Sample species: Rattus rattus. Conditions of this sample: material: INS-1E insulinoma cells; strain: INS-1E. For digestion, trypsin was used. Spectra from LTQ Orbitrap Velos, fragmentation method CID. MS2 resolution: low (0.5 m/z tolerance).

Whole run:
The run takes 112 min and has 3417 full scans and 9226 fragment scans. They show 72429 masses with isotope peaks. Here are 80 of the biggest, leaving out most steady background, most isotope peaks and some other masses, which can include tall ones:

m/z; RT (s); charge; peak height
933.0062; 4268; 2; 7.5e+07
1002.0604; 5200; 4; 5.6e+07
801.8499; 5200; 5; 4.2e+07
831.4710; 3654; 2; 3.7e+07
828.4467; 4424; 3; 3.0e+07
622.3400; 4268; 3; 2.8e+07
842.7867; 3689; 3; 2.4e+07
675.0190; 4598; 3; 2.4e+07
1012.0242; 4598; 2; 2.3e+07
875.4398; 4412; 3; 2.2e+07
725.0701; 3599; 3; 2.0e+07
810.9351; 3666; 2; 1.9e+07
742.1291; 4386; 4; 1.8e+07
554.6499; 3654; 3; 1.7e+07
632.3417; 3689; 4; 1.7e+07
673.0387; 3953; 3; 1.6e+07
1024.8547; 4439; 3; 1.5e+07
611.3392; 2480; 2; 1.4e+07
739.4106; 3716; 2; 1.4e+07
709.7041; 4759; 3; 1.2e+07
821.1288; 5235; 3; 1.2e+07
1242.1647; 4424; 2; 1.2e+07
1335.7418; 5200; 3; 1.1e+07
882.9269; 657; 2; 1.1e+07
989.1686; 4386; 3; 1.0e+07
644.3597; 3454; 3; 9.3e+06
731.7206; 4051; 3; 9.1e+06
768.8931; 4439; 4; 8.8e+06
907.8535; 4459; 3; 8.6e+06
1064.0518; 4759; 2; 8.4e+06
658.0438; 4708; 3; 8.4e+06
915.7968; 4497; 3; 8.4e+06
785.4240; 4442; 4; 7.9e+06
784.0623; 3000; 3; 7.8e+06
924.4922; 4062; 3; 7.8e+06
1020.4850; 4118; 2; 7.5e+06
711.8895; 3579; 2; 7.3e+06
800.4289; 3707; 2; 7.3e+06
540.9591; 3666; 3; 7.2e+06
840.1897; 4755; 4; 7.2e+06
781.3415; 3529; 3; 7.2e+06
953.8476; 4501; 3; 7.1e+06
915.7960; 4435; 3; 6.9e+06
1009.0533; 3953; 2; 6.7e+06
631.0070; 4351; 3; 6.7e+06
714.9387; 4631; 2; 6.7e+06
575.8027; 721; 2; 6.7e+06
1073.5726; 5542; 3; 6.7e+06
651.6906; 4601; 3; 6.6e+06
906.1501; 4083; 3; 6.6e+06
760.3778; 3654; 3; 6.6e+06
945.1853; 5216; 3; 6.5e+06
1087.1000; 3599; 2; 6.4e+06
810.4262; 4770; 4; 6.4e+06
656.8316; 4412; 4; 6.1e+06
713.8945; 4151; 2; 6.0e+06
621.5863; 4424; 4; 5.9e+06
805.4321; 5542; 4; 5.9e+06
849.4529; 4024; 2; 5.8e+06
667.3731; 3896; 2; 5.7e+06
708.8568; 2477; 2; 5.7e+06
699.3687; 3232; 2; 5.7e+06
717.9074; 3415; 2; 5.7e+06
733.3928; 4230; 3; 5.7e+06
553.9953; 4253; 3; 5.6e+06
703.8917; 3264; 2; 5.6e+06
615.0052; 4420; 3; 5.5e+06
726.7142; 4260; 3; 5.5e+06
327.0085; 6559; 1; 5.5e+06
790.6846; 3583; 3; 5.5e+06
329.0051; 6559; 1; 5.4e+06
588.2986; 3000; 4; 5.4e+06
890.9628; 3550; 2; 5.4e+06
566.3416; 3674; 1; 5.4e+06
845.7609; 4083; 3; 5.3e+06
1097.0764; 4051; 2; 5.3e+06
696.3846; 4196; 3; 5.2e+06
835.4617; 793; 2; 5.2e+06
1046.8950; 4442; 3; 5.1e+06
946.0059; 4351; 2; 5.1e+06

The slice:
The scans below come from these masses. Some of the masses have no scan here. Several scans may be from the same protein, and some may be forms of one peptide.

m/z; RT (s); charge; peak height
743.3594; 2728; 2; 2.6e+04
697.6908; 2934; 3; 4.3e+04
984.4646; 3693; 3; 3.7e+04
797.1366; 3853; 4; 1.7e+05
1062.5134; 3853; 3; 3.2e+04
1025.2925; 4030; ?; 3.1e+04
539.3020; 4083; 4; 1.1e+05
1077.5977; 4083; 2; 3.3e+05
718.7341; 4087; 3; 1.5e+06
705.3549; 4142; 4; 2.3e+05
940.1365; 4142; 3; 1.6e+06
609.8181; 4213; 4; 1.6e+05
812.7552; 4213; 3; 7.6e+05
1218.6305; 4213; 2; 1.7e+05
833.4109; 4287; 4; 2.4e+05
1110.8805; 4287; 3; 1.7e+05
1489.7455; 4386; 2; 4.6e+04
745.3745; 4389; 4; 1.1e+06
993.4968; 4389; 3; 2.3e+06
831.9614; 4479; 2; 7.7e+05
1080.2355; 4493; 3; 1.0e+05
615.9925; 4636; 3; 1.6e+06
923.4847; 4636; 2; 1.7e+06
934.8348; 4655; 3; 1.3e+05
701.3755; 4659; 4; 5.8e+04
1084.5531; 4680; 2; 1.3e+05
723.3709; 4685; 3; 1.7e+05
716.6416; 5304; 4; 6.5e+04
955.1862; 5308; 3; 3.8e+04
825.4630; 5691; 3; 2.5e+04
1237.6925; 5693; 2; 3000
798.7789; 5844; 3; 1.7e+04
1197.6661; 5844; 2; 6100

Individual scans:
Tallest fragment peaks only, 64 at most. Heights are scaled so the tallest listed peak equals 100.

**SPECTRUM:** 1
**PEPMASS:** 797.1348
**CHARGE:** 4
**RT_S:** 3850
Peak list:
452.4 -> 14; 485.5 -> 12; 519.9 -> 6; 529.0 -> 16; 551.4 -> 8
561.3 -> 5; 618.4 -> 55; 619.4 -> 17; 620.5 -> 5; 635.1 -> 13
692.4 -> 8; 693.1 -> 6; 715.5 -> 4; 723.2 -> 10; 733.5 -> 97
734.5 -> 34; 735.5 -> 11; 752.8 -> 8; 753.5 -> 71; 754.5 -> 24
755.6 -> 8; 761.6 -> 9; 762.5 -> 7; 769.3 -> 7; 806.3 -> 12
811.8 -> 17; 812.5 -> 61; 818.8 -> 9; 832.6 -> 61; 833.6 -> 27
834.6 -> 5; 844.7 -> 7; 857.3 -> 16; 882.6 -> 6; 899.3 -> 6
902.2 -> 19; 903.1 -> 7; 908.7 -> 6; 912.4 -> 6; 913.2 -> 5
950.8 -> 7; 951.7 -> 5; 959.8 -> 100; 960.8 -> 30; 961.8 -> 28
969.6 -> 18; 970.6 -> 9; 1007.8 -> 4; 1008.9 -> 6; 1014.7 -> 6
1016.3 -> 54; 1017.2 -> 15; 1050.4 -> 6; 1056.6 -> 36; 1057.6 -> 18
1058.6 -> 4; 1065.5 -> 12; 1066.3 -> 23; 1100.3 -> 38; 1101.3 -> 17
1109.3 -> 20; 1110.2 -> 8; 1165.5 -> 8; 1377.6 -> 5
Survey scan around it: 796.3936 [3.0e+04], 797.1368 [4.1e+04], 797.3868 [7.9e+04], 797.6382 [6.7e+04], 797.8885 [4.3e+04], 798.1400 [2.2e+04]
Best candidate: [+304.2054]-FVSDERYNENEDDLVSHVDGSVISR, 0.99
Protein: Nectin-3 (Nectin3, A6IQW8, Rattus norvegicus)
What each peak is: 618.4 [y(6)], 733.5 [y(7)], 832.6 [y(8)], 969.6 [y(9)], 485.5 [y(9)²⁺], 1056.6 [y(10)], 529.0 [y(10)²⁺], 635.1 [y(12)²⁺], 692.4 [y(13)²⁺], 452.4 [b(1)], 551.4 [b(2)], 753.5 [b(4)], 882.6 [b(5)], 723.2 [b(9)²⁺], 902.2 [b(12)²⁺], 959.8 [b(13)²⁺], 1016.3 [b(14)²⁺], 1109.3 [b(16)²⁺], 818.8 [b(18)³⁺], 715.5 [y(7)-H2O], 1100.3 [b(16)-H2O²⁺], 1065.5 [b(15)²⁺ or y(19)-H2O²⁺], 619.4 [y(6) 13C], 734.5 [y(7) 13C], 754.5 [b(4) 13C], 833.6 [y(8) 13C], 970.6 [y(9) 13C], 1057.6 [y(10) 13C]

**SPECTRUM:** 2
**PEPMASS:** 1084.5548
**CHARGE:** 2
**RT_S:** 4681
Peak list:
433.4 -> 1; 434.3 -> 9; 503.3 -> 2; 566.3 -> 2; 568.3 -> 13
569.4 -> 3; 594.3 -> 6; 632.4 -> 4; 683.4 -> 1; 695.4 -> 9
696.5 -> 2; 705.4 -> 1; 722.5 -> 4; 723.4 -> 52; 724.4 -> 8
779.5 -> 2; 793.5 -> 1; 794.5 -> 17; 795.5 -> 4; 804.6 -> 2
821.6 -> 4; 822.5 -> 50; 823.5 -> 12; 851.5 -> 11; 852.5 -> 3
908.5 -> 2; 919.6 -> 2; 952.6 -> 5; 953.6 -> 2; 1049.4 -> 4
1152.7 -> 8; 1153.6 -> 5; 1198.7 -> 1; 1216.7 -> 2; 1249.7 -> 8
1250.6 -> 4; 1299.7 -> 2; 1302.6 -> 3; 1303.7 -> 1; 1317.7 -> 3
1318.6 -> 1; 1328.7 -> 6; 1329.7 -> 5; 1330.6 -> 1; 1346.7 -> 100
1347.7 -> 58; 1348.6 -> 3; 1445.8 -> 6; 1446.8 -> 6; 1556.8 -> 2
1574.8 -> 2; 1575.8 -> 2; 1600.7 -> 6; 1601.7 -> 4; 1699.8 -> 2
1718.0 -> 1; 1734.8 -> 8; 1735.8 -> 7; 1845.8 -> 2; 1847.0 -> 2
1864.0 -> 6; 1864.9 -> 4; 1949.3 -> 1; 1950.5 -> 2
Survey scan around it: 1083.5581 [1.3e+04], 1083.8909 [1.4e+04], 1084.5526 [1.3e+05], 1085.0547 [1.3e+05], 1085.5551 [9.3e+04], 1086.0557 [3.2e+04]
Best candidate: [+304.2054]-EC[+57.0215]EVPPSLTPADVFFR, 0.99
Protein: Nuclear pore complex protein Nup133 (Nup133, D3Z8B2, Rattus norvegicus)
What each peak is: 568.3 [y(4)], 683.4 [y(5)], 851.5 [y(7)], 952.6 [y(8)], 1152.7 [y(10)], 1249.7 [y(11)], 1346.7 [y(12)], 1445.8 [y(13)], 1734.8 [y(15)], 434.3 [b(1)], 594.3 [b(2)], 723.4 [b(3)], 822.5 [b(4)], 919.6 [b(5)], 1216.7 [b(8)], 1317.7 [b(9)], 1600.7 [b(12)], 1328.7 [y(12)-H2O], 1556.8 [y(14)-H2O], 1299.7 [b(9)-H2O], 566.3 [a(2)], 695.4 [a(3)], 794.5 [a(4)], 569.4 [y(4) 13C], 724.4 [b(3) 13C], 823.5 [b(4) 13C], 852.5 [y(7) 13C], 953.6 [y(8) 13C], 1153.6 [y(10) 13C], 1250.6 [y(11) 13C], 1318.6 [b(9) 13C], 1347.7 [y(12) 13C], 1446.8 [y(13) 13C], 1601.7 [b(12) 13C], 1735.8 [y(15) 13C]

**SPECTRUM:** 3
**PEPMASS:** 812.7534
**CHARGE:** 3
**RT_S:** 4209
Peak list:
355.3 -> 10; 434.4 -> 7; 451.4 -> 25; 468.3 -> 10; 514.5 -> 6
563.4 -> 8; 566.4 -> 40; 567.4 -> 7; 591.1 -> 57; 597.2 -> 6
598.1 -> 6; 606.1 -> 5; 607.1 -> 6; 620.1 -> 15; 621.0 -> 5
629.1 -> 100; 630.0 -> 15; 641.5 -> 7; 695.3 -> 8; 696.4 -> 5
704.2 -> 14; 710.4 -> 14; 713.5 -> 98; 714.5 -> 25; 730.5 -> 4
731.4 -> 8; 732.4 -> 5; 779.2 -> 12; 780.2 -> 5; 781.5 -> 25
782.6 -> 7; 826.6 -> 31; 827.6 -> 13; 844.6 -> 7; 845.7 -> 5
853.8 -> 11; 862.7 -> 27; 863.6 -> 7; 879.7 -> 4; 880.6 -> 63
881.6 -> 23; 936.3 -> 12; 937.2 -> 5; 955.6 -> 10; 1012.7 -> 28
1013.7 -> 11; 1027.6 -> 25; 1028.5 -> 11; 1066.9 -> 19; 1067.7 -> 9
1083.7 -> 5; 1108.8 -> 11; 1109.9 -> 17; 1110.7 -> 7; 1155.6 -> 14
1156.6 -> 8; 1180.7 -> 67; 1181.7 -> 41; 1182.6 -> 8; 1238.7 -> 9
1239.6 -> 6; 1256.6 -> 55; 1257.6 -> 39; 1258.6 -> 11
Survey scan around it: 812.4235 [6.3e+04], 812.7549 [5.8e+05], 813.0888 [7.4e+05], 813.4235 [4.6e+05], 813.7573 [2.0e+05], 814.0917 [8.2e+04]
Best candidate: [+304.2054]-EEFAVM[+15.9949]QTPAGELFDK[+304.2054], 0.99
Protein: Stalled ribosome sensor GCN1 (Gcn1, F1LRI5, Rattus norvegicus)
What each peak is: 451.4 [y(1)], 566.4 [y(2)], 713.5 [y(3)], 826.6 [y(4)], 955.6 [y(5)], 1012.7 [y(6)], 1083.7 [y(7)], 1180.7 [y(8)], 591.1 [y(8)²⁺], 641.5 [y(9)²⁺], 779.2 [y(11)²⁺], 434.4 [b(1)], 563.4 [b(2)], 710.4 [b(3)], 781.5 [b(4)], 880.6 [b(5)], 1027.6 [b(6)], 1155.6 [b(7)], 1256.6 [b(8)], 629.1 [b(8)²⁺], 862.7 [b(13)²⁺], 936.3 [b(14)²⁺], 1238.7 [b(8)-H2O], 620.1 [b(8)-H2O²⁺], 704.2 [b(10)-H2O²⁺], 567.4 [y(2) 13C], 714.5 [y(3) 13C], 782.6 [b(4) 13C], 827.6 [y(4) 13C], 881.6 [b(5) 13C], 1013.7 [y(6) 13C], 1028.5 [b(6) 13C], 1156.6 [b(7) 13C], 1181.7 [y(8) 13C], 1257.6 [b(8) 13C]

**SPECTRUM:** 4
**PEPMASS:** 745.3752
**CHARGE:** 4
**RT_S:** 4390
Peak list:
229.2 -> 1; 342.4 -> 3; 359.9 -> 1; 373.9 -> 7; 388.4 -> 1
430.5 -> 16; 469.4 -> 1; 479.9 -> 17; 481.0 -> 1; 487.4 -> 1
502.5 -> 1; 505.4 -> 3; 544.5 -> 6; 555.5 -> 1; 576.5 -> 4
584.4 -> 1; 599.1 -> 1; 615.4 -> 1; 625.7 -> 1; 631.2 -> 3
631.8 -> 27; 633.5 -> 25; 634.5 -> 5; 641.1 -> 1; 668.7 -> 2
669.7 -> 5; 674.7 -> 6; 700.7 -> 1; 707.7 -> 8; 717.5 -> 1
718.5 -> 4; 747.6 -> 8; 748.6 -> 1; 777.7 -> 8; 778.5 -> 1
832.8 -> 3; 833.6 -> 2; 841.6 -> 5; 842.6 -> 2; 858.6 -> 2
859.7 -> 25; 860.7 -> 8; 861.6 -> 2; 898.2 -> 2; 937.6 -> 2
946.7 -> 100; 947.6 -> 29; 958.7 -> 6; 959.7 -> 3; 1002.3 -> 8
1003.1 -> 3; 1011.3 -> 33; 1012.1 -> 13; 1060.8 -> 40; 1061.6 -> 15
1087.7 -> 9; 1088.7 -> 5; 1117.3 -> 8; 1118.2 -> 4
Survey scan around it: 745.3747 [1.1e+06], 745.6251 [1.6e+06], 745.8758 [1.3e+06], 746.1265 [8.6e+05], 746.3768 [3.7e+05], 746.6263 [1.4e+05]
Best candidate: [+304.2054]-TVAGIIVEPIQSEGGDNHASDDFFR, 0.99
Protein: 4-aminobutyrate aminotransferase, mitochondrial (Abat, P50554, Rattus norvegicus)
What each peak is: 669.7 [y(12)²⁺], 777.7 [y(14)²⁺], 898.2 [y(16)²⁺], 946.7 [y(17)²⁺], 1011.3 [y(18)²⁺], 1060.8 [y(19)²⁺], 707.7 [y(19)³⁺], 1117.3 [y(20)²⁺], 858.6 [y(24)³⁺], 505.4 [b(2)], 576.5 [b(3)], 633.5 [b(4)], 859.7 [b(6)], 430.5 [b(6)²⁺], 958.7 [b(7)], 479.9 [b(7)²⁺], 1087.7 [b(8)], 718.5 [a(5)], 634.5 [b(4) 13C], 860.7 [b(6) 13C], 959.7 [b(7) 13C], 1088.7 [b(8) 13C]

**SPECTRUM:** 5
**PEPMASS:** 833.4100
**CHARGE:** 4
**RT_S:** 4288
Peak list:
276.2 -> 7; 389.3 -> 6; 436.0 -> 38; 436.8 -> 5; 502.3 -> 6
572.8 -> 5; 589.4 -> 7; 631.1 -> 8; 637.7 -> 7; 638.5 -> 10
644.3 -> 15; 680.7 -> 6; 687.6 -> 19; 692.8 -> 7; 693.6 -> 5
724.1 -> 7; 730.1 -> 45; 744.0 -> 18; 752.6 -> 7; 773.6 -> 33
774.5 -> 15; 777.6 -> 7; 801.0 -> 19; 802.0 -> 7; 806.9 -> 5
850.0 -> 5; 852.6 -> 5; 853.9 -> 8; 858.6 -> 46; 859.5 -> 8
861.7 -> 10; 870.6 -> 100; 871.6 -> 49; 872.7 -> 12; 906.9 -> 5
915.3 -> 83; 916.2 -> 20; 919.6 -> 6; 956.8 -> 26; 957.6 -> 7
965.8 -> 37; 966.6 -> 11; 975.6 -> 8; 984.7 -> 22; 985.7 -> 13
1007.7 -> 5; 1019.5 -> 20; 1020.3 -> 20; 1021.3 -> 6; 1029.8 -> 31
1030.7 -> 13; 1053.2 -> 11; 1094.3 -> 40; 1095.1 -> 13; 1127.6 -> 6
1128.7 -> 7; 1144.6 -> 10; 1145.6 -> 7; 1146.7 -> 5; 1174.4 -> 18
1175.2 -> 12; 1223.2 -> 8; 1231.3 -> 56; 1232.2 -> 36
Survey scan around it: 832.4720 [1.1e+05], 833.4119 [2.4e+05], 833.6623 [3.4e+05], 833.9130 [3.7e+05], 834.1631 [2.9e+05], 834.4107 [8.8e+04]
Best candidate: [+304.2054]-EEM[+15.9949]QDAHVILNDITQEC[+57.0215]NPPSSLITR, 0.99
Protein: Integrin-linked kinase-associated serine/threonine phosphatase 2C (Ilkap, Q9Z1Z6, Rattus norvegicus)
What each peak is: 276.2 [y(2)], 389.3 [y(3)], 502.3 [y(4)], 589.4 [y(5)], 773.6 [y(7)], 870.6 [y(8)], 436.0 [y(8)²⁺], 984.7 [y(9)], 1144.6 [y(10)], 631.1 [b(8)²⁺], 687.6 [b(9)²⁺], 744.0 [b(10)²⁺], 801.0 [b(11)²⁺], 858.6 [b(12)²⁺], 915.3 [b(13)²⁺], 965.8 [b(14)²⁺], 1029.8 [b(15)²⁺], 1094.3 [b(16)²⁺], 1174.4 [b(17)²⁺], 1231.3 [b(18)²⁺], 852.6 [y(8)-H2O], 1127.6 [y(10)-NH3], 956.8 [b(14)-H2O²⁺], 966.6 [y(9)-H2O or y(25)³⁺], 774.5 [y(7) 13C], 871.6 [y(8) 13C], 985.7 [y(9) 13C], 1145.6 [y(10) 13C]

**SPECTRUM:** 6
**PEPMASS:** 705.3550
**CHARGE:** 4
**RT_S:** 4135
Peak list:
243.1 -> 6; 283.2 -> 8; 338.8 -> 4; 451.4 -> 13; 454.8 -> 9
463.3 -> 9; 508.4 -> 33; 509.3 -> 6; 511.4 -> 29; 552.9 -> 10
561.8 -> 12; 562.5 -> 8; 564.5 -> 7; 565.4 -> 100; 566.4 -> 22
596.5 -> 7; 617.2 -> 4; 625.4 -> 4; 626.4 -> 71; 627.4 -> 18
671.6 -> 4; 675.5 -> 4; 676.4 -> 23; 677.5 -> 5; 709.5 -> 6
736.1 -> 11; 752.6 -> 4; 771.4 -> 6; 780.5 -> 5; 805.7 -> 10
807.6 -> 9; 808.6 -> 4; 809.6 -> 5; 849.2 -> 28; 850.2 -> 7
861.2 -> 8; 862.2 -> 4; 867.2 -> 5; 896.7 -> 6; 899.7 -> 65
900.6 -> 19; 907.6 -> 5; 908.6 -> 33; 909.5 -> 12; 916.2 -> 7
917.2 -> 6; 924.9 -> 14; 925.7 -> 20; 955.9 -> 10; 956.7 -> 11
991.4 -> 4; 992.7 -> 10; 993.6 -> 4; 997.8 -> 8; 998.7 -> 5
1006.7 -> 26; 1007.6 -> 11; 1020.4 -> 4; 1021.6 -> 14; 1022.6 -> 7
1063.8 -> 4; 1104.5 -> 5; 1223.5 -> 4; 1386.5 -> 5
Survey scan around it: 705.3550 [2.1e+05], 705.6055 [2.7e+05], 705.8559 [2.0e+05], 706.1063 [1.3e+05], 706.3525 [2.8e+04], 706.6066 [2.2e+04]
Best candidate: [+304.2054]-SAYPGQITSNM[+15.9949]FCAGYLEGGK[+304.2054], 0.99
Protein: Serine protease 1 (PRSS1, P00760, Bos taurus), a common contaminant
What each peak is: 451.4 [y(1)], 508.4 [y(2)], 565.4 [y(3)], 283.2 [y(3)²⁺], 807.6 [y(5)], 805.7 [y(12)²⁺], 849.2 [y(13)²⁺], 899.7 [y(14)²⁺], 955.9 [y(15)²⁺], 463.3 [b(2)], 626.4 [b(3)], 780.5 [b(5)], 908.6 [b(6)], 454.8 [b(6)²⁺], 1021.6 [b(7)], 511.4 [b(7)²⁺], 561.8 [b(8)²⁺], 736.1 [b(11)²⁺], 809.6 [b(12)²⁺], 924.9 [b(15)²⁺], 1006.7 [b(16)²⁺], 676.4 [y(4)-H2O], 997.8 [b(16)-H2O²⁺], 509.3 [y(2) 13C], 566.4 [y(3) 13C], 627.4 [b(3) 13C], 808.6 [y(5) 13C], 909.5 [b(6) 13C], 1022.6 [b(7) 13C]

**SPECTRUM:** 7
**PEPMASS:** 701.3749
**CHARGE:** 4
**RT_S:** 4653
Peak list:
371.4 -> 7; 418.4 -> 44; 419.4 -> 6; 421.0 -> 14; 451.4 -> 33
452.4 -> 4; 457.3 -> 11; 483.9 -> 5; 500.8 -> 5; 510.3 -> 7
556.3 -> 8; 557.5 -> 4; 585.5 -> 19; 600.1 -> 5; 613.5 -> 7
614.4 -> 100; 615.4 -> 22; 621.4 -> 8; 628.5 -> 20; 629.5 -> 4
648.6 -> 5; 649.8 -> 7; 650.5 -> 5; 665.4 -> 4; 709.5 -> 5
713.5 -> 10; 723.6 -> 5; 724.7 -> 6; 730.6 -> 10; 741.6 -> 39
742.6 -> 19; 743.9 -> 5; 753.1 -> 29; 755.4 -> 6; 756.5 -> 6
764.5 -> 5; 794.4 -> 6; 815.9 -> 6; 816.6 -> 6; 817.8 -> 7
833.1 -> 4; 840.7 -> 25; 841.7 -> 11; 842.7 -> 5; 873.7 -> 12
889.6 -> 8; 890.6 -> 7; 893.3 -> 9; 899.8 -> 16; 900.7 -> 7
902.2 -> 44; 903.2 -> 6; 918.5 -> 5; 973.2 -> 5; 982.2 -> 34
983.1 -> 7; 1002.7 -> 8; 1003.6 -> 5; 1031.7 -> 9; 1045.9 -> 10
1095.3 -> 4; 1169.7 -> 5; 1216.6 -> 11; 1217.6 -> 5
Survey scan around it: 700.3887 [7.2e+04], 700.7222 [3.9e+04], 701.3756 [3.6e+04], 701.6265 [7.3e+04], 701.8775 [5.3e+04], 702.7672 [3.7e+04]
Best candidate: [+304.2054]-IPLIVC[+57.0215]GDFNAEPTEEVYK[+304.2054], 0.99
Protein: Nocturnin (Noct, Q9ET55, Rattus norvegicus)
What each peak is: 451.4 [y(1)], 614.4 [y(2)], 713.5 [y(3)], 1169.7 [y(7)], 585.5 [y(7)²⁺], 815.9 [y(11)²⁺], 873.7 [y(12)²⁺], 902.2 [y(13)²⁺], 982.2 [y(14)²⁺], 1031.7 [y(15)²⁺], 418.4 [b(1)], 628.5 [b(3)], 741.6 [b(4)], 840.7 [b(5)], 421.0 [b(5)²⁺], 753.1 [b(11)²⁺], 1045.9 [b(16)²⁺], 1095.3 [b(17)²⁺], 723.6 [b(4)-H2O], 419.4 [b(1) 13C], 452.4 [y(1) 13C], 615.4 [y(2) 13C], 629.5 [b(3) 13C], 841.7 [b(5) 13C]

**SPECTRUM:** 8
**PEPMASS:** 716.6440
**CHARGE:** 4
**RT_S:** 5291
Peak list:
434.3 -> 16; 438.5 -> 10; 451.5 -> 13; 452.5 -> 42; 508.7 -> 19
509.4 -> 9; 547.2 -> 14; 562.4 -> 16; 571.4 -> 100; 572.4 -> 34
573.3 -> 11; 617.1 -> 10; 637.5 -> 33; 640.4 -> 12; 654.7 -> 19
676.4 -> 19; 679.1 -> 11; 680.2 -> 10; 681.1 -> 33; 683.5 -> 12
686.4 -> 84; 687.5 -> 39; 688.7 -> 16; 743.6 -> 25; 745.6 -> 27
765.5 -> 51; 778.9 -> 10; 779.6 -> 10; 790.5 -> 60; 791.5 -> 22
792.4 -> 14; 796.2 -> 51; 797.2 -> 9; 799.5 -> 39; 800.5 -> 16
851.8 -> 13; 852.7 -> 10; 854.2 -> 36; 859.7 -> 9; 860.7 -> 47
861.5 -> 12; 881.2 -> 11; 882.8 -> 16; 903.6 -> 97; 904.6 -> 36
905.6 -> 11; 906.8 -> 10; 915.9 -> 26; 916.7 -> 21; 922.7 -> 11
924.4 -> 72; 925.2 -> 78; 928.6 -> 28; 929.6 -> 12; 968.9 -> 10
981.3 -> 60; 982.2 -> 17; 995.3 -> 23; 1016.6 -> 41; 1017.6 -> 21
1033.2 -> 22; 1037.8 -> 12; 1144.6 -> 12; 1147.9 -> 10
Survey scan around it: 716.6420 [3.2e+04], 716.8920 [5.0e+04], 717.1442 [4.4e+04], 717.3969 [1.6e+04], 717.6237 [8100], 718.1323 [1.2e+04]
Best candidate: [+304.2054]-ELENIIQETEK[+304.2054]ELDPEGLR, 0.99
Protein: Protein OS-9 (Os9, Q5RKH6, Rattus norvegicus)
What each peak is: 571.4 [y(5)], 686.4 [y(6)], 799.5 [y(7)], 928.6 [y(8)], 681.1 [y(9)²⁺], 745.6 [y(10)²⁺], 796.2 [y(11)²⁺], 860.7 [y(12)²⁺], 924.4 [y(13)²⁺], 981.3 [y(14)²⁺], 1037.8 [y(15)²⁺], 434.3 [b(1)], 676.4 [b(3)], 790.5 [b(4)], 903.6 [b(5)], 1016.6 [b(6)], 1144.6 [b(7)], 968.9 [b(11)²⁺], 1033.2 [b(12)²⁺], 679.1 [b(9)-H2O²⁺], 743.6 [b(10)-H2O²⁺], 572.4 [y(5) 13C], 687.5 [y(6) 13C], 791.5 [b(4) 13C], 800.5 [y(7) 13C], 904.6 [b(5) 13C], 929.6 [y(8) 13C], 1017.6 [b(6) 13C]

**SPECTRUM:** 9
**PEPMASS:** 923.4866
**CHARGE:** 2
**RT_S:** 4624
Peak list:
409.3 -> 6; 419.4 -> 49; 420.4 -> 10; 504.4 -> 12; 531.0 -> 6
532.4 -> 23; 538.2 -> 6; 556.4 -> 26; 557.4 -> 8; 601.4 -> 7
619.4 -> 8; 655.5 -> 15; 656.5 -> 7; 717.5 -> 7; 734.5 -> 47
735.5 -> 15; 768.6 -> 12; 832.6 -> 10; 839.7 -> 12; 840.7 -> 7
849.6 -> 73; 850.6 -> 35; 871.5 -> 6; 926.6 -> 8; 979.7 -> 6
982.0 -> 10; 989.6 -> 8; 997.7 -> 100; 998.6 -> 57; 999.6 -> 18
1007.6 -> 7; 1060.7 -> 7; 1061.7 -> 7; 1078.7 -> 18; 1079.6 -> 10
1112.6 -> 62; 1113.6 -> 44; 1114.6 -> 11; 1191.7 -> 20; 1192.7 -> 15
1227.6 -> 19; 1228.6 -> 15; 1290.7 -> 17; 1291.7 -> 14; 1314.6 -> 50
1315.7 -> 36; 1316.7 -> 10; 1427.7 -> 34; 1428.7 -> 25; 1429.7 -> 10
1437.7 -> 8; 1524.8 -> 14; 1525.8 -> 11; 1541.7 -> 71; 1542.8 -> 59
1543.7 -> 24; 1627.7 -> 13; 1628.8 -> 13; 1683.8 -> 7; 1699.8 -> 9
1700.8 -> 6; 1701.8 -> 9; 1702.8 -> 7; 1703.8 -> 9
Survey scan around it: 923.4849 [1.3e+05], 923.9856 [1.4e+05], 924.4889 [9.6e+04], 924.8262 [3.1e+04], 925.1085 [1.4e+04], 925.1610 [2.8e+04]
Best candidate: [+304.2054]-NLSDDASALVFFSR, 0.99
Protein: Alpha-N-acetylgalactosaminidase (Naga, Q66H12, Rattus norvegicus)
What each peak is: 409.3 [y(3)], 556.4 [y(4)], 655.5 [y(5)], 768.6 [y(6)], 839.7 [y(7)], 926.6 [y(8)], 997.7 [y(9)], 1112.6 [y(10)], 1227.6 [y(11)], 1314.6 [y(12)], 1427.7 [y(13)], 419.4 [b(1)], 532.4 [b(2)], 619.4 [b(3)], 734.5 [b(4)], 849.6 [b(5)], 1007.6 [b(7)], 1078.7 [b(8)], 1191.7 [b(9)], 1290.7 [b(10)], 1437.7 [b(11)], 538.2 [y(4)-H2O], 979.7 [y(9)-H2O], 601.4 [b(3)-H2O], 717.5 [b(4)-NH3], 832.6 [b(5)-NH3], 989.6 [b(7)-H2O], 1060.7 [b(8)-H2O], 504.4 [a(2)], 420.4 [b(1) 13C], 557.4 [y(4) 13C], 656.5 [y(5) 13C], 735.5 [b(4) 13C], 840.7 [y(7) 13C], 850.6 [b(5) 13C], 998.6 [y(9) 13C], 1079.6 [b(8) 13C], 1113.6 [y(10) 13C], 1192.7 [b(9) 13C], 1228.6 [y(11) 13C], 1291.7 [b(10) 13C], 1315.7 [y(12) 13C], 1428.7 [y(13) 13C]

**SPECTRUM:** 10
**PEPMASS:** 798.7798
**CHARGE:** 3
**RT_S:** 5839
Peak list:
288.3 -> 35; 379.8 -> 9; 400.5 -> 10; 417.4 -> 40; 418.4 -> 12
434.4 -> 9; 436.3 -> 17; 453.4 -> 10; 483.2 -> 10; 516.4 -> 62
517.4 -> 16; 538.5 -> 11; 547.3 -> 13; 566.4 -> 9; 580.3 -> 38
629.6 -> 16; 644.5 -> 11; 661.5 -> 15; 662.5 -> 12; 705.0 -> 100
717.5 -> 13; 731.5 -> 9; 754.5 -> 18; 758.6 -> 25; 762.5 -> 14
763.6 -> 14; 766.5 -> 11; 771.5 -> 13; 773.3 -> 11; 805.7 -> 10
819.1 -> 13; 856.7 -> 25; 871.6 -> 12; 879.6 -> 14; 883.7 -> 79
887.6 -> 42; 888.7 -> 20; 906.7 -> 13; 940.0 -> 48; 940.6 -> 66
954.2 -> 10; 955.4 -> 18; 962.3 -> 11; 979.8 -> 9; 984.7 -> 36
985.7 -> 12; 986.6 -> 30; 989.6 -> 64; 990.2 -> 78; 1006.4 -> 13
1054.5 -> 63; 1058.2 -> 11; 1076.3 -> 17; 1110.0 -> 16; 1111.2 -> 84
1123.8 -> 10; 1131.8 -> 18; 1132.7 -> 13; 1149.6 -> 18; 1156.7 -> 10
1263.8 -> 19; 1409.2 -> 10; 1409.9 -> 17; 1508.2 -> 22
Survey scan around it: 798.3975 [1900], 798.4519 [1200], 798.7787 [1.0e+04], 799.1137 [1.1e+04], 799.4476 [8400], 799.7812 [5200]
Best candidate: [+304.2054]-EINPLLFNYVEELVEIR, 0.99
Protein: Differentially expressed in FDCP 8 homolog (Def8, Q4V8I4, Rattus norvegicus)
What each peak is: 288.3 [y(2)], 417.4 [y(3)], 516.4 [y(4)], 629.6 [y(5)], 887.6 [y(7)], 986.6 [y(8)], 1149.6 [y(9)], 1263.8 [y(10)], 762.5 [y(12)²⁺], 434.4 [b(1)], 661.5 [b(3)], 871.6 [b(5)], 984.7 [b(6)], 1131.8 [b(7)], 705.0 [b(9)²⁺], 754.5 [b(10)²⁺], 883.7 [b(12)²⁺], 940.0 [b(13)²⁺], 989.6 [b(14)²⁺], 1054.5 [b(15)²⁺], 644.5 [b(3)-NH3], 566.4 [y(9)-H2O²⁺ or b(7)²⁺], 758.6 [y(6) or b(4)], 819.1 [y(13)²⁺ or b(11)²⁺], 418.4 [y(3) 13C], 517.4 [y(4) 13C], 888.7 [y(7) 13C], 985.7 [b(6) 13C], 1132.7 [b(7) 13C]

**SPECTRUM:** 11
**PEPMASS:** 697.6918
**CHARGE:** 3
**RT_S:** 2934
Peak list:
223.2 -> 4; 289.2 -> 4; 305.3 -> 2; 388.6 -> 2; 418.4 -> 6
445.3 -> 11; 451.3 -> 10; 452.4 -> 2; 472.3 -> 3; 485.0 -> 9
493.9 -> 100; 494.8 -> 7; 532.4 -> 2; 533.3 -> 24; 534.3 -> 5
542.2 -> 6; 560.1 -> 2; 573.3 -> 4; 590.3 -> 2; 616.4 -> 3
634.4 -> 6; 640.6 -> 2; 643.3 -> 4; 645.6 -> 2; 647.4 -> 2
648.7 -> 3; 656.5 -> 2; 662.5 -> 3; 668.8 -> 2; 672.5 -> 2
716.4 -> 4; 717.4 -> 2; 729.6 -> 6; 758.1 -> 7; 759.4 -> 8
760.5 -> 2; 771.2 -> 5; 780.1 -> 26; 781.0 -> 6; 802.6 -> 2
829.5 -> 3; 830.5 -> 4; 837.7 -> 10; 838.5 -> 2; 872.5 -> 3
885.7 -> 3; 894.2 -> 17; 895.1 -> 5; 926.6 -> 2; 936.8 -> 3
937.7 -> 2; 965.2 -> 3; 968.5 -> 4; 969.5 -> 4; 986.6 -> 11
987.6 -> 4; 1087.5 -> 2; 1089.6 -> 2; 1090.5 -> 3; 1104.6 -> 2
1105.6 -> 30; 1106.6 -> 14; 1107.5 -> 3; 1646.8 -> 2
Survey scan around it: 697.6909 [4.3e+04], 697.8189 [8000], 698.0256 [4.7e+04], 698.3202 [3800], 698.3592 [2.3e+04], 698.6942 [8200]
Best candidate: [+304.2054]-LDTPATSDPLSEDRGGR, 0.99
Protein: RCG21754, isoform CRA_b (rCG_21754, A6J1V8, Rattus norvegicus)
What each peak is: 289.2 [y(3)], 445.3 [y(4)], 223.2 [y(4)²⁺], 986.6 [y(9)], 493.9 [y(9)²⁺], 645.6 [y(12)²⁺], 729.6 [y(14)²⁺], 780.1 [y(15)²⁺], 837.7 [y(16)²⁺], 418.4 [b(1)], 533.3 [b(2)], 634.4 [b(3)], 802.6 [b(5)], 1105.6 [b(8)], 1646.8 [b(13)], 759.4 [y(7)-NH3], 872.5 [y(8)-NH3], 968.5 [y(9)-H2O], 485.0 [y(9)-H2O²⁺], 616.4 [b(3)-H2O], 534.3 [b(2) 13C], 760.5 [y(7)-NH3 13C], 987.6 [y(9) 13C], 1106.6 [b(8) 13C]

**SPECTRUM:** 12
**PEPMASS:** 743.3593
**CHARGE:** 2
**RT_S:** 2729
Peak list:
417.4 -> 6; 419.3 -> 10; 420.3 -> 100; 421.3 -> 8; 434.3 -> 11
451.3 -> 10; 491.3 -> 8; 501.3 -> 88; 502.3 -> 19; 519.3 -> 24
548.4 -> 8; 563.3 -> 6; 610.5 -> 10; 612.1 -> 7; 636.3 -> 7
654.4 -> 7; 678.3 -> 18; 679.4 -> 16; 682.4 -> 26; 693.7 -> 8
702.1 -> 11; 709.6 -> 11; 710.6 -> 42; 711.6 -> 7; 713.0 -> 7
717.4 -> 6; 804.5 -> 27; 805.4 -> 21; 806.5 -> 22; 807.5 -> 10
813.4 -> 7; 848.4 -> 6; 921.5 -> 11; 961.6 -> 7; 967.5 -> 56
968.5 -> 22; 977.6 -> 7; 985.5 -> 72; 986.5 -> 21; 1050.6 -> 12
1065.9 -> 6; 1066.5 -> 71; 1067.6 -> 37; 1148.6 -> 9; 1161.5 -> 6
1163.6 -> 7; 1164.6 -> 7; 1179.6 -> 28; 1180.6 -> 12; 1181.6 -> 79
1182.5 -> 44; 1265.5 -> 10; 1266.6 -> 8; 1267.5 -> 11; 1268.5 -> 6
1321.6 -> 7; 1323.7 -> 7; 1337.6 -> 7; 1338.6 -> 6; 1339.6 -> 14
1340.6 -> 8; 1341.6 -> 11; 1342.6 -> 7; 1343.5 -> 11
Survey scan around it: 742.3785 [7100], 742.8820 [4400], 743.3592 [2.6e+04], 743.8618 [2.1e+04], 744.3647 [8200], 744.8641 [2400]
Best candidate: [+304.2054]-DVYSTDYYR, 0.99
Protein: BDNF/NT-3 growth factors receptor (Ntrk2, Q63604, Rattus norvegicus) (or a close relative)
What each peak is: 501.3 [y(3)], 717.4 [y(5)], 804.5 [y(6)], 967.5 [y(7)], 1066.5 [y(8)], 420.3 [b(1)], 519.3 [b(2)], 682.4 [b(3)], 985.5 [b(6)], 1148.6 [b(7)], 491.3 [a(2)], 654.4 [a(3)], 421.3 [b(1) 13C], 502.3 [y(3) 13C], 968.5 [y(7) 13C], 986.5 [b(6) 13C], 1067.6 [y(8) 13C]

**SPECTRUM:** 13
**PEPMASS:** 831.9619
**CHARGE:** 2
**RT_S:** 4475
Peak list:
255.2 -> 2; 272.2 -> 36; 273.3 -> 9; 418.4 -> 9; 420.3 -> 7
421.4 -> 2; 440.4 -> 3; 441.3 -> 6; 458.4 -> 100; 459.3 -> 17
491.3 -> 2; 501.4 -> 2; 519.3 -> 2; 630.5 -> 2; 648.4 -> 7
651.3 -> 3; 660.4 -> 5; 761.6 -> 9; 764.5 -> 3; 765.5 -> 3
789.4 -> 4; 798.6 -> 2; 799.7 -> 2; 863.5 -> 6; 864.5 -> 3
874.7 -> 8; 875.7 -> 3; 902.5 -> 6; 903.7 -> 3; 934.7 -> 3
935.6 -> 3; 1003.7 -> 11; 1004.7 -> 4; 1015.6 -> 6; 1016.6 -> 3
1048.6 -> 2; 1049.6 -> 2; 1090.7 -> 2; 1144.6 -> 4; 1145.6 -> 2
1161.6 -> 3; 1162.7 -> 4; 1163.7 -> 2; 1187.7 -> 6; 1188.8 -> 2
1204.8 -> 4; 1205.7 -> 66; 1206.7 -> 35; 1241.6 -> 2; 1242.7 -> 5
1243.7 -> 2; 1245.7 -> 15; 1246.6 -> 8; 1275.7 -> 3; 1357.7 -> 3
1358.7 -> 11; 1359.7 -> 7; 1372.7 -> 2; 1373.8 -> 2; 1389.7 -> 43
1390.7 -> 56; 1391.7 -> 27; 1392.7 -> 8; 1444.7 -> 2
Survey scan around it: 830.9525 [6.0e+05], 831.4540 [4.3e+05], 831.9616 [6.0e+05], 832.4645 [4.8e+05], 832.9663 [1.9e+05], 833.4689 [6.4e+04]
Best candidate: [+304.2054]-LTELLESDPSVR, 0.99
Protein: Proton-coupled zinc antiporter SLC30A9, mitochondrial (Slc30a9, A0A8I5ZUD8, Rattus norvegicus)
What each peak is: 458.4 [y(4)], 660.4 [y(6)], 789.4 [y(7)], 902.5 [y(8)], 1015.6 [y(9)], 1144.6 [y(10)], 1245.7 [y(11)], 418.4 [b(1)], 519.3 [b(2)], 648.4 [b(3)], 761.6 [b(4)], 874.7 [b(5)], 1003.7 [b(6)], 1090.7 [b(7)], 1205.7 [b(8)], 1389.7 [b(10)], 440.4 [y(4)-H2O], 441.3 [y(4)-NH3], 501.4 [b(2)-H2O], 630.5 [b(3)-H2O], 1187.7 [b(8)-H2O], 459.3 [y(4) 13C], 875.7 [b(5) 13C], 903.7 [y(8) 13C], 1004.7 [b(6) 13C], 1016.6 [y(9) 13C], 1145.6 [y(10) 13C], 1188.8 [b(8)-H2O 13C], 1206.7 [b(8) 13C], 1246.6 [y(11) 13C]

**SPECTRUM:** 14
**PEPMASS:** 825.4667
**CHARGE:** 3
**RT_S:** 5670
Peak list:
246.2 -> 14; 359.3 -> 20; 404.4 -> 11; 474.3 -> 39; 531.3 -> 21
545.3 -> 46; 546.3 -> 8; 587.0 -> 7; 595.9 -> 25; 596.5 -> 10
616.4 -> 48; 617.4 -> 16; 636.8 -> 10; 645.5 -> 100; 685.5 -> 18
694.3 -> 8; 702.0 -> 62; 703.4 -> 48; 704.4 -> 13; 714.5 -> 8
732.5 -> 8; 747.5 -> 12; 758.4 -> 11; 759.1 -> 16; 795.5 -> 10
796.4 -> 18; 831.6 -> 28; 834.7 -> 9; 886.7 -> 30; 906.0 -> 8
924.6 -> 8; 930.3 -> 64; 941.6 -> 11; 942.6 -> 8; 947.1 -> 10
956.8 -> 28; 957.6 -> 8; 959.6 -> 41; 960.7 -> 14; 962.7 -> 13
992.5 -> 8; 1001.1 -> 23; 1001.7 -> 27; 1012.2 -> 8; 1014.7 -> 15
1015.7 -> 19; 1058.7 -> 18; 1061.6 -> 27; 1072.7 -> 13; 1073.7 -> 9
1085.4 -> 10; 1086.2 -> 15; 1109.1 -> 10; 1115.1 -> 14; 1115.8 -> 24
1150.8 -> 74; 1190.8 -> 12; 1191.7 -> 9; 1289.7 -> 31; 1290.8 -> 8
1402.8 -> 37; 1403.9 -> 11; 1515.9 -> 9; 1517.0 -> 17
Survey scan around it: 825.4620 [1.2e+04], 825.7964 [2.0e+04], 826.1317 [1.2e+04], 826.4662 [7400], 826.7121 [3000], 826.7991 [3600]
Best candidate: [+304.2054]-VETLSQVEVILQQSAADIAR, 0.90
Protein: Laminin subunit beta-1 (Lamb1, A0A8I5ZQ25, Rattus norvegicus)
What each peak is: 246.2 [y(2)], 359.3 [y(3)], 474.3 [y(4)], 545.3 [y(5)], 616.4 [y(6)], 703.4 [y(7)], 831.6 [y(8)], 959.6 [y(9)], 1072.7 [y(10)], 404.4 [b(1)], 747.5 [b(4)], 1061.6 [b(7)], 1190.8 [b(8)], 595.9 [b(8)²⁺], 1289.7 [b(9)], 645.5 [b(9)²⁺], 1402.8 [b(10)], 702.0 [b(10)²⁺], 1515.9 [b(11)], 758.4 [b(11)²⁺], 886.7 [b(13)²⁺], 930.3 [b(14)²⁺], 1001.1 [b(16)²⁺], 1058.7 [b(17)²⁺], 1115.1 [b(18)²⁺], 1150.8 [b(19)²⁺], 941.6 [y(9)-H2O], 956.8 [b(15)-H2O²⁺], 962.7 [b(6) or y(18)-H2O²⁺], 546.3 [y(5) 13C], 617.4 [y(6) 13C], 704.4 [y(7) 13C], 942.6 [y(9)-H2O 13C], 960.7 [y(9) 13C], 1073.7 [y(10) 13C], 1191.7 [b(8) 13C], 1290.8 [b(9) 13C], 1403.9 [b(10) 13C]

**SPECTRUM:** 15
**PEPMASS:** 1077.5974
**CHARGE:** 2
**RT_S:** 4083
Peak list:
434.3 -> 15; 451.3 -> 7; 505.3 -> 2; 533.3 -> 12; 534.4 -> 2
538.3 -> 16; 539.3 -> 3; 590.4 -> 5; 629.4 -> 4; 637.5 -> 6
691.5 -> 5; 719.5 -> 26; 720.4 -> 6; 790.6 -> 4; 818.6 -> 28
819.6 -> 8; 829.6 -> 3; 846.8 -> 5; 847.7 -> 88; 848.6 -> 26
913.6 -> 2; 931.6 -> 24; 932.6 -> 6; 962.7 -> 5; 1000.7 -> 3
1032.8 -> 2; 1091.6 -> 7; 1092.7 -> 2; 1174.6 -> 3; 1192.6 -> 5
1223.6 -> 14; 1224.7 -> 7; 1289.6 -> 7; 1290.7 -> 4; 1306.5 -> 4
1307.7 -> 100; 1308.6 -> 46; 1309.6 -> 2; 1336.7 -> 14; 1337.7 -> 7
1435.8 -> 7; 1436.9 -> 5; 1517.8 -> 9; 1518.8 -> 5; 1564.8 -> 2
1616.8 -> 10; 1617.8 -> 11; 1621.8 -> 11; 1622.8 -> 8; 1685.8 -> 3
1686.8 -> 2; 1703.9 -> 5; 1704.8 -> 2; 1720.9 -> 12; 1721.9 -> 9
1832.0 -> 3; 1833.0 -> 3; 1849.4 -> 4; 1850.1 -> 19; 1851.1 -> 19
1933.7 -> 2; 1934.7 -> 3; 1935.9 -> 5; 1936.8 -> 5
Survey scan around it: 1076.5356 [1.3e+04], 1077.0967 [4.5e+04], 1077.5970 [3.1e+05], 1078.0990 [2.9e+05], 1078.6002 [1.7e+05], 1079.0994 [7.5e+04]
Best candidate: [+304.2054]-EVGEVLC[+57.0215]TDPLVSK[+304.2054], 0.99
Protein: Succinate-semialdehyde dehydrogenase, mitochondrial (Aldh5a1, P51650, Rattus norvegicus)
What each peak is: 451.3 [y(1)], 538.3 [y(2)], 637.5 [y(3)], 847.7 [y(5)], 962.7 [y(6)], 1223.6 [y(8)], 1336.7 [y(9)], 1435.8 [y(10)], 1564.8 [y(11)], 1621.8 [y(12)], 1720.9 [y(13)], 533.3 [b(2)], 590.4 [b(3)], 719.5 [b(4)], 818.6 [b(5)], 931.6 [b(6)], 1091.6 [b(7)], 1192.6 [b(8)], 1307.7 [b(9)], 1517.8 [b(11)], 1616.8 [b(12)], 829.6 [y(5)-H2O], 913.6 [b(6)-H2O], 1174.6 [b(8)-H2O], 1289.6 [b(9)-H2O], 1685.8 [b(13)-H2O], 505.3 [a(2)], 691.5 [a(4)], 790.6 [a(5)], 434.3 [b(1) or y(1)-NH3], 534.4 [b(2) 13C], 539.3 [y(2) 13C], 720.4 [b(4) 13C], 819.6 [b(5) 13C], 848.6 [y(5) 13C], 932.6 [b(6) 13C], 1092.7 [b(7) 13C], 1224.7 [y(8) 13C], 1290.7 [b(9)-H2O 13C], 1308.6 [b(9) 13C], 1337.7 [y(9) 13C], 1436.9 [y(10) 13C], 1518.8 [b(11) 13C], 1617.8 [b(12) 13C], 1622.8 [y(12) 13C], 1686.8 [b(13)-H2O 13C], 1721.9 [y(13) 13C]

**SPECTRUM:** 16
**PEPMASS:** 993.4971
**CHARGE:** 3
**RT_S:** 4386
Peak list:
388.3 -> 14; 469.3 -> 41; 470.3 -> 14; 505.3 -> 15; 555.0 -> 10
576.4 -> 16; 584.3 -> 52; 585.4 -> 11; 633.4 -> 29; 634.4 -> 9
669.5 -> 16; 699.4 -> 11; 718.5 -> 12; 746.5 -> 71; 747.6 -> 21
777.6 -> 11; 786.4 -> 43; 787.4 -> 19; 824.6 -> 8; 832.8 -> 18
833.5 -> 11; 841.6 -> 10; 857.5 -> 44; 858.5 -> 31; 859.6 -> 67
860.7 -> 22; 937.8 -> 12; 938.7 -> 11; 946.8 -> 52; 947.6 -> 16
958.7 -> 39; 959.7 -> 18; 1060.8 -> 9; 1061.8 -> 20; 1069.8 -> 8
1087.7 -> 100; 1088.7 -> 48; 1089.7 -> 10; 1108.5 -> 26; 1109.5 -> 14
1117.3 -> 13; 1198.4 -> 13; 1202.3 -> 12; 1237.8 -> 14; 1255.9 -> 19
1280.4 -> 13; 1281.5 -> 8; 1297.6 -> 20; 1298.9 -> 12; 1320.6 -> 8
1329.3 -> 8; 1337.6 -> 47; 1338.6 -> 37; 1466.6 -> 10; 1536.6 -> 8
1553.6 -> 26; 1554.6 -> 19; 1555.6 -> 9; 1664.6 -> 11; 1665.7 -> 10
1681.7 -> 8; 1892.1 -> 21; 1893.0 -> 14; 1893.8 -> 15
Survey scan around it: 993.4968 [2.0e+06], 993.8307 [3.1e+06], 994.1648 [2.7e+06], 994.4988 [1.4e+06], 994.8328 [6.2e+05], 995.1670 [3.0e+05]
The same neutral mass as scan 4, at another charge and at about the same time. Shared peaks include scan 4's b(6), b(7), b(8), y(12)²⁺, y(14)²⁺, y(17)²⁺, y(19)²⁺ and y(20)²⁺.
Best candidate: [+304.2054]-TVAGIIVEPIQSEGGDNHASDDFFR, 0.99
Protein: 4-aminobutyrate aminotransferase, mitochondrial (Abat, P50554, Rattus norvegicus)
What each peak is: 469.3 [y(3)], 584.3 [y(4)], 699.4 [y(5)], 786.4 [y(6)], 857.5 [y(7)], 1108.5 [y(9)], 555.0 [y(9)²⁺], 1337.6 [y(12)], 669.5 [y(12)²⁺], 1466.6 [y(13)], 1553.6 [y(14)], 777.6 [y(14)²⁺], 1681.7 [y(15)], 946.8 [y(17)²⁺], 1060.8 [y(19)²⁺], 1117.3 [y(20)²⁺], 1202.3 [y(22)²⁺], 1237.8 [y(23)²⁺], 505.3 [b(2)], 576.4 [b(3)], 633.4 [b(4)], 746.5 [b(5)], 859.6 [b(6)], 958.7 [b(7)], 1087.7 [b(8)], 1061.8 [b(18)²⁺], 1198.4 [b(21)²⁺], 1255.9 [b(22)²⁺], 1329.3 [b(23)²⁺], 1536.6 [y(14)-NH3], 1069.8 [b(8)-H2O], 718.5 [a(5)], 841.6 [b(6)-H2O or y(15)²⁺], 470.3 [y(3) 13C], 585.4 [y(4) 13C], 634.4 [b(4) 13C], 747.6 [b(5) 13C], 787.4 [y(6) 13C], 858.5 [y(7) 13C], 860.7 [b(6) 13C], 959.7 [b(7) 13C], 1088.7 [b(8) 13C], 1109.5 [y(9) 13C], 1338.6 [y(12) 13C], 1554.6 [y(14) 13C]

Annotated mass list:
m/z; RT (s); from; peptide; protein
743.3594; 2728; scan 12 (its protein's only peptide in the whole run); [+304.2054]-DVYSTDYYR; Ntrk2 (or a close relative) (rests on one peptide)
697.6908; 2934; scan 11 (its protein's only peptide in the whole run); [+304.2054]-LDTPATSDPLSEDRGGR; RCG21754, isoform CRA_b (A6J1V8) (rests on one peptide)
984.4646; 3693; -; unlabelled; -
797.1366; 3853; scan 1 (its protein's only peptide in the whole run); [+304.2054]-FVSDERYNENEDDLVSHVDGSVISR; Nectin3 (rests on one peptide)
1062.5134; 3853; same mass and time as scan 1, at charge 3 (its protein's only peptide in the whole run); [+304.2054]-FVSDERYNENEDDLVSHVDGSVISR; Nectin3 (rests on one peptide)
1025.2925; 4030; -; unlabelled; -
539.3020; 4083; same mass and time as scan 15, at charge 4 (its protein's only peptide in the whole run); [+304.2054]-EVGEVLC[+57.0215]TDPLVSK[+304.2054]; Aldh5a1 (rests on one peptide)
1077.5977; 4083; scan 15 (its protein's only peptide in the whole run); [+304.2054]-EVGEVLC[+57.0215]TDPLVSK[+304.2054]; Aldh5a1 (rests on one peptide)
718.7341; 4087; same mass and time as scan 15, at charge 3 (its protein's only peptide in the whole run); [+304.2054]-EVGEVLC[+57.0215]TDPLVSK[+304.2054]; Aldh5a1 (rests on one peptide)
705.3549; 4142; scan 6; [+304.2054]-SAYPGQITSNM[+15.9949]FCAGYLEGGK[+304.2054]; PRSS1 of Bos taurus, a contaminant
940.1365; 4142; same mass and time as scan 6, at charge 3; [+304.2054]-SAYPGQITSNM[+15.9949]FCAGYLEGGK[+304.2054]; PRSS1 of Bos taurus, a contaminant
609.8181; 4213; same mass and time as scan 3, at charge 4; [+304.2054]-EEFAVM[+15.9949]QTPAGELFDK[+304.2054]; Gcn1
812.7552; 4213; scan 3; [+304.2054]-EEFAVM[+15.9949]QTPAGELFDK[+304.2054]; Gcn1
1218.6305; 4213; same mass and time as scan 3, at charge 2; [+304.2054]-EEFAVM[+15.9949]QTPAGELFDK[+304.2054]; Gcn1
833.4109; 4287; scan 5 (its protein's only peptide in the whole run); [+304.2054]-EEM[+15.9949]QDAHVILNDITQEC[+57.0215]NPPSSLITR; Ilkap (rests on one peptide)
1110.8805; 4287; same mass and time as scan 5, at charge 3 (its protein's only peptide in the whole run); [+304.2054]-EEM[+15.9949]QDAHVILNDITQEC[+57.0215]NPPSSLITR; Ilkap (rests on one peptide)
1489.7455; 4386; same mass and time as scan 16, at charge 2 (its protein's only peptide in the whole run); [+304.2054]-TVAGIIVEPIQSEGGDNHASDDFFR; Abat (rests on one peptide)
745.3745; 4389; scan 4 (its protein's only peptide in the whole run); [+304.2054]-TVAGIIVEPIQSEGGDNHASDDFFR; Abat (rests on one peptide)
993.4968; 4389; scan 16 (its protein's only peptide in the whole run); [+304.2054]-TVAGIIVEPIQSEGGDNHASDDFFR; Abat (rests on one peptide)
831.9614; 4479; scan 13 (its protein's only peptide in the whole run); [+304.2054]-LTELLESDPSVR; Slc30a9 (rests on one peptide)
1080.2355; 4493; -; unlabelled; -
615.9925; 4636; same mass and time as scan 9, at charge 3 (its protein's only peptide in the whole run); [+304.2054]-NLSDDASALVFFSR; Naga (rests on one peptide)
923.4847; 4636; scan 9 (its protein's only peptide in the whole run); [+304.2054]-NLSDDASALVFFSR; Naga (rests on one peptide)
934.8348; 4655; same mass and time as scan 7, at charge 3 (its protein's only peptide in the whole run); [+304.2054]-IPLIVC[+57.0215]GDFNAEPTEEVYK[+304.2054]; Noct (rests on one peptide)
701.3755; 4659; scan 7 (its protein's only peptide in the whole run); [+304.2054]-IPLIVC[+57.0215]GDFNAEPTEEVYK[+304.2054]; Noct (rests on one peptide)
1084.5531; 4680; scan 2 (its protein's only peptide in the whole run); [+304.2054]-EC[+57.0215]EVPPSLTPADVFFR; Nup133 (rests on one peptide)
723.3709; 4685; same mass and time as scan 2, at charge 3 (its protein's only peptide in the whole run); [+304.2054]-EC[+57.0215]EVPPSLTPADVFFR; Nup133 (rests on one peptide)
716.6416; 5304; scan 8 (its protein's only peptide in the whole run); [+304.2054]-ELENIIQETEK[+304.2054]ELDPEGLR; Os9 (rests on one peptide)
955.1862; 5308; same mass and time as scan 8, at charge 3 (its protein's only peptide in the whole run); [+304.2054]-ELENIIQETEK[+304.2054]ELDPEGLR; Os9 (rests on one peptide)
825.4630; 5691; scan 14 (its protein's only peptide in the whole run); [+304.2054]-VETLSQVEVILQQSAADIAR; Lamb1 (rests on one peptide)
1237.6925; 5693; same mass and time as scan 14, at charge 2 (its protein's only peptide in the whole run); [+304.2054]-VETLSQVEVILQQSAADIAR; Lamb1 (rests on one peptide)
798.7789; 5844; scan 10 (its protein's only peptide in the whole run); [+304.2054]-EINPLLFNYVEELVEIR; Def8 (rests on one peptide)
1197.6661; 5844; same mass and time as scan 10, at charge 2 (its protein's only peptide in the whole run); [+304.2054]-EINPLLFNYVEELVEIR; Def8 (rests on one peptide)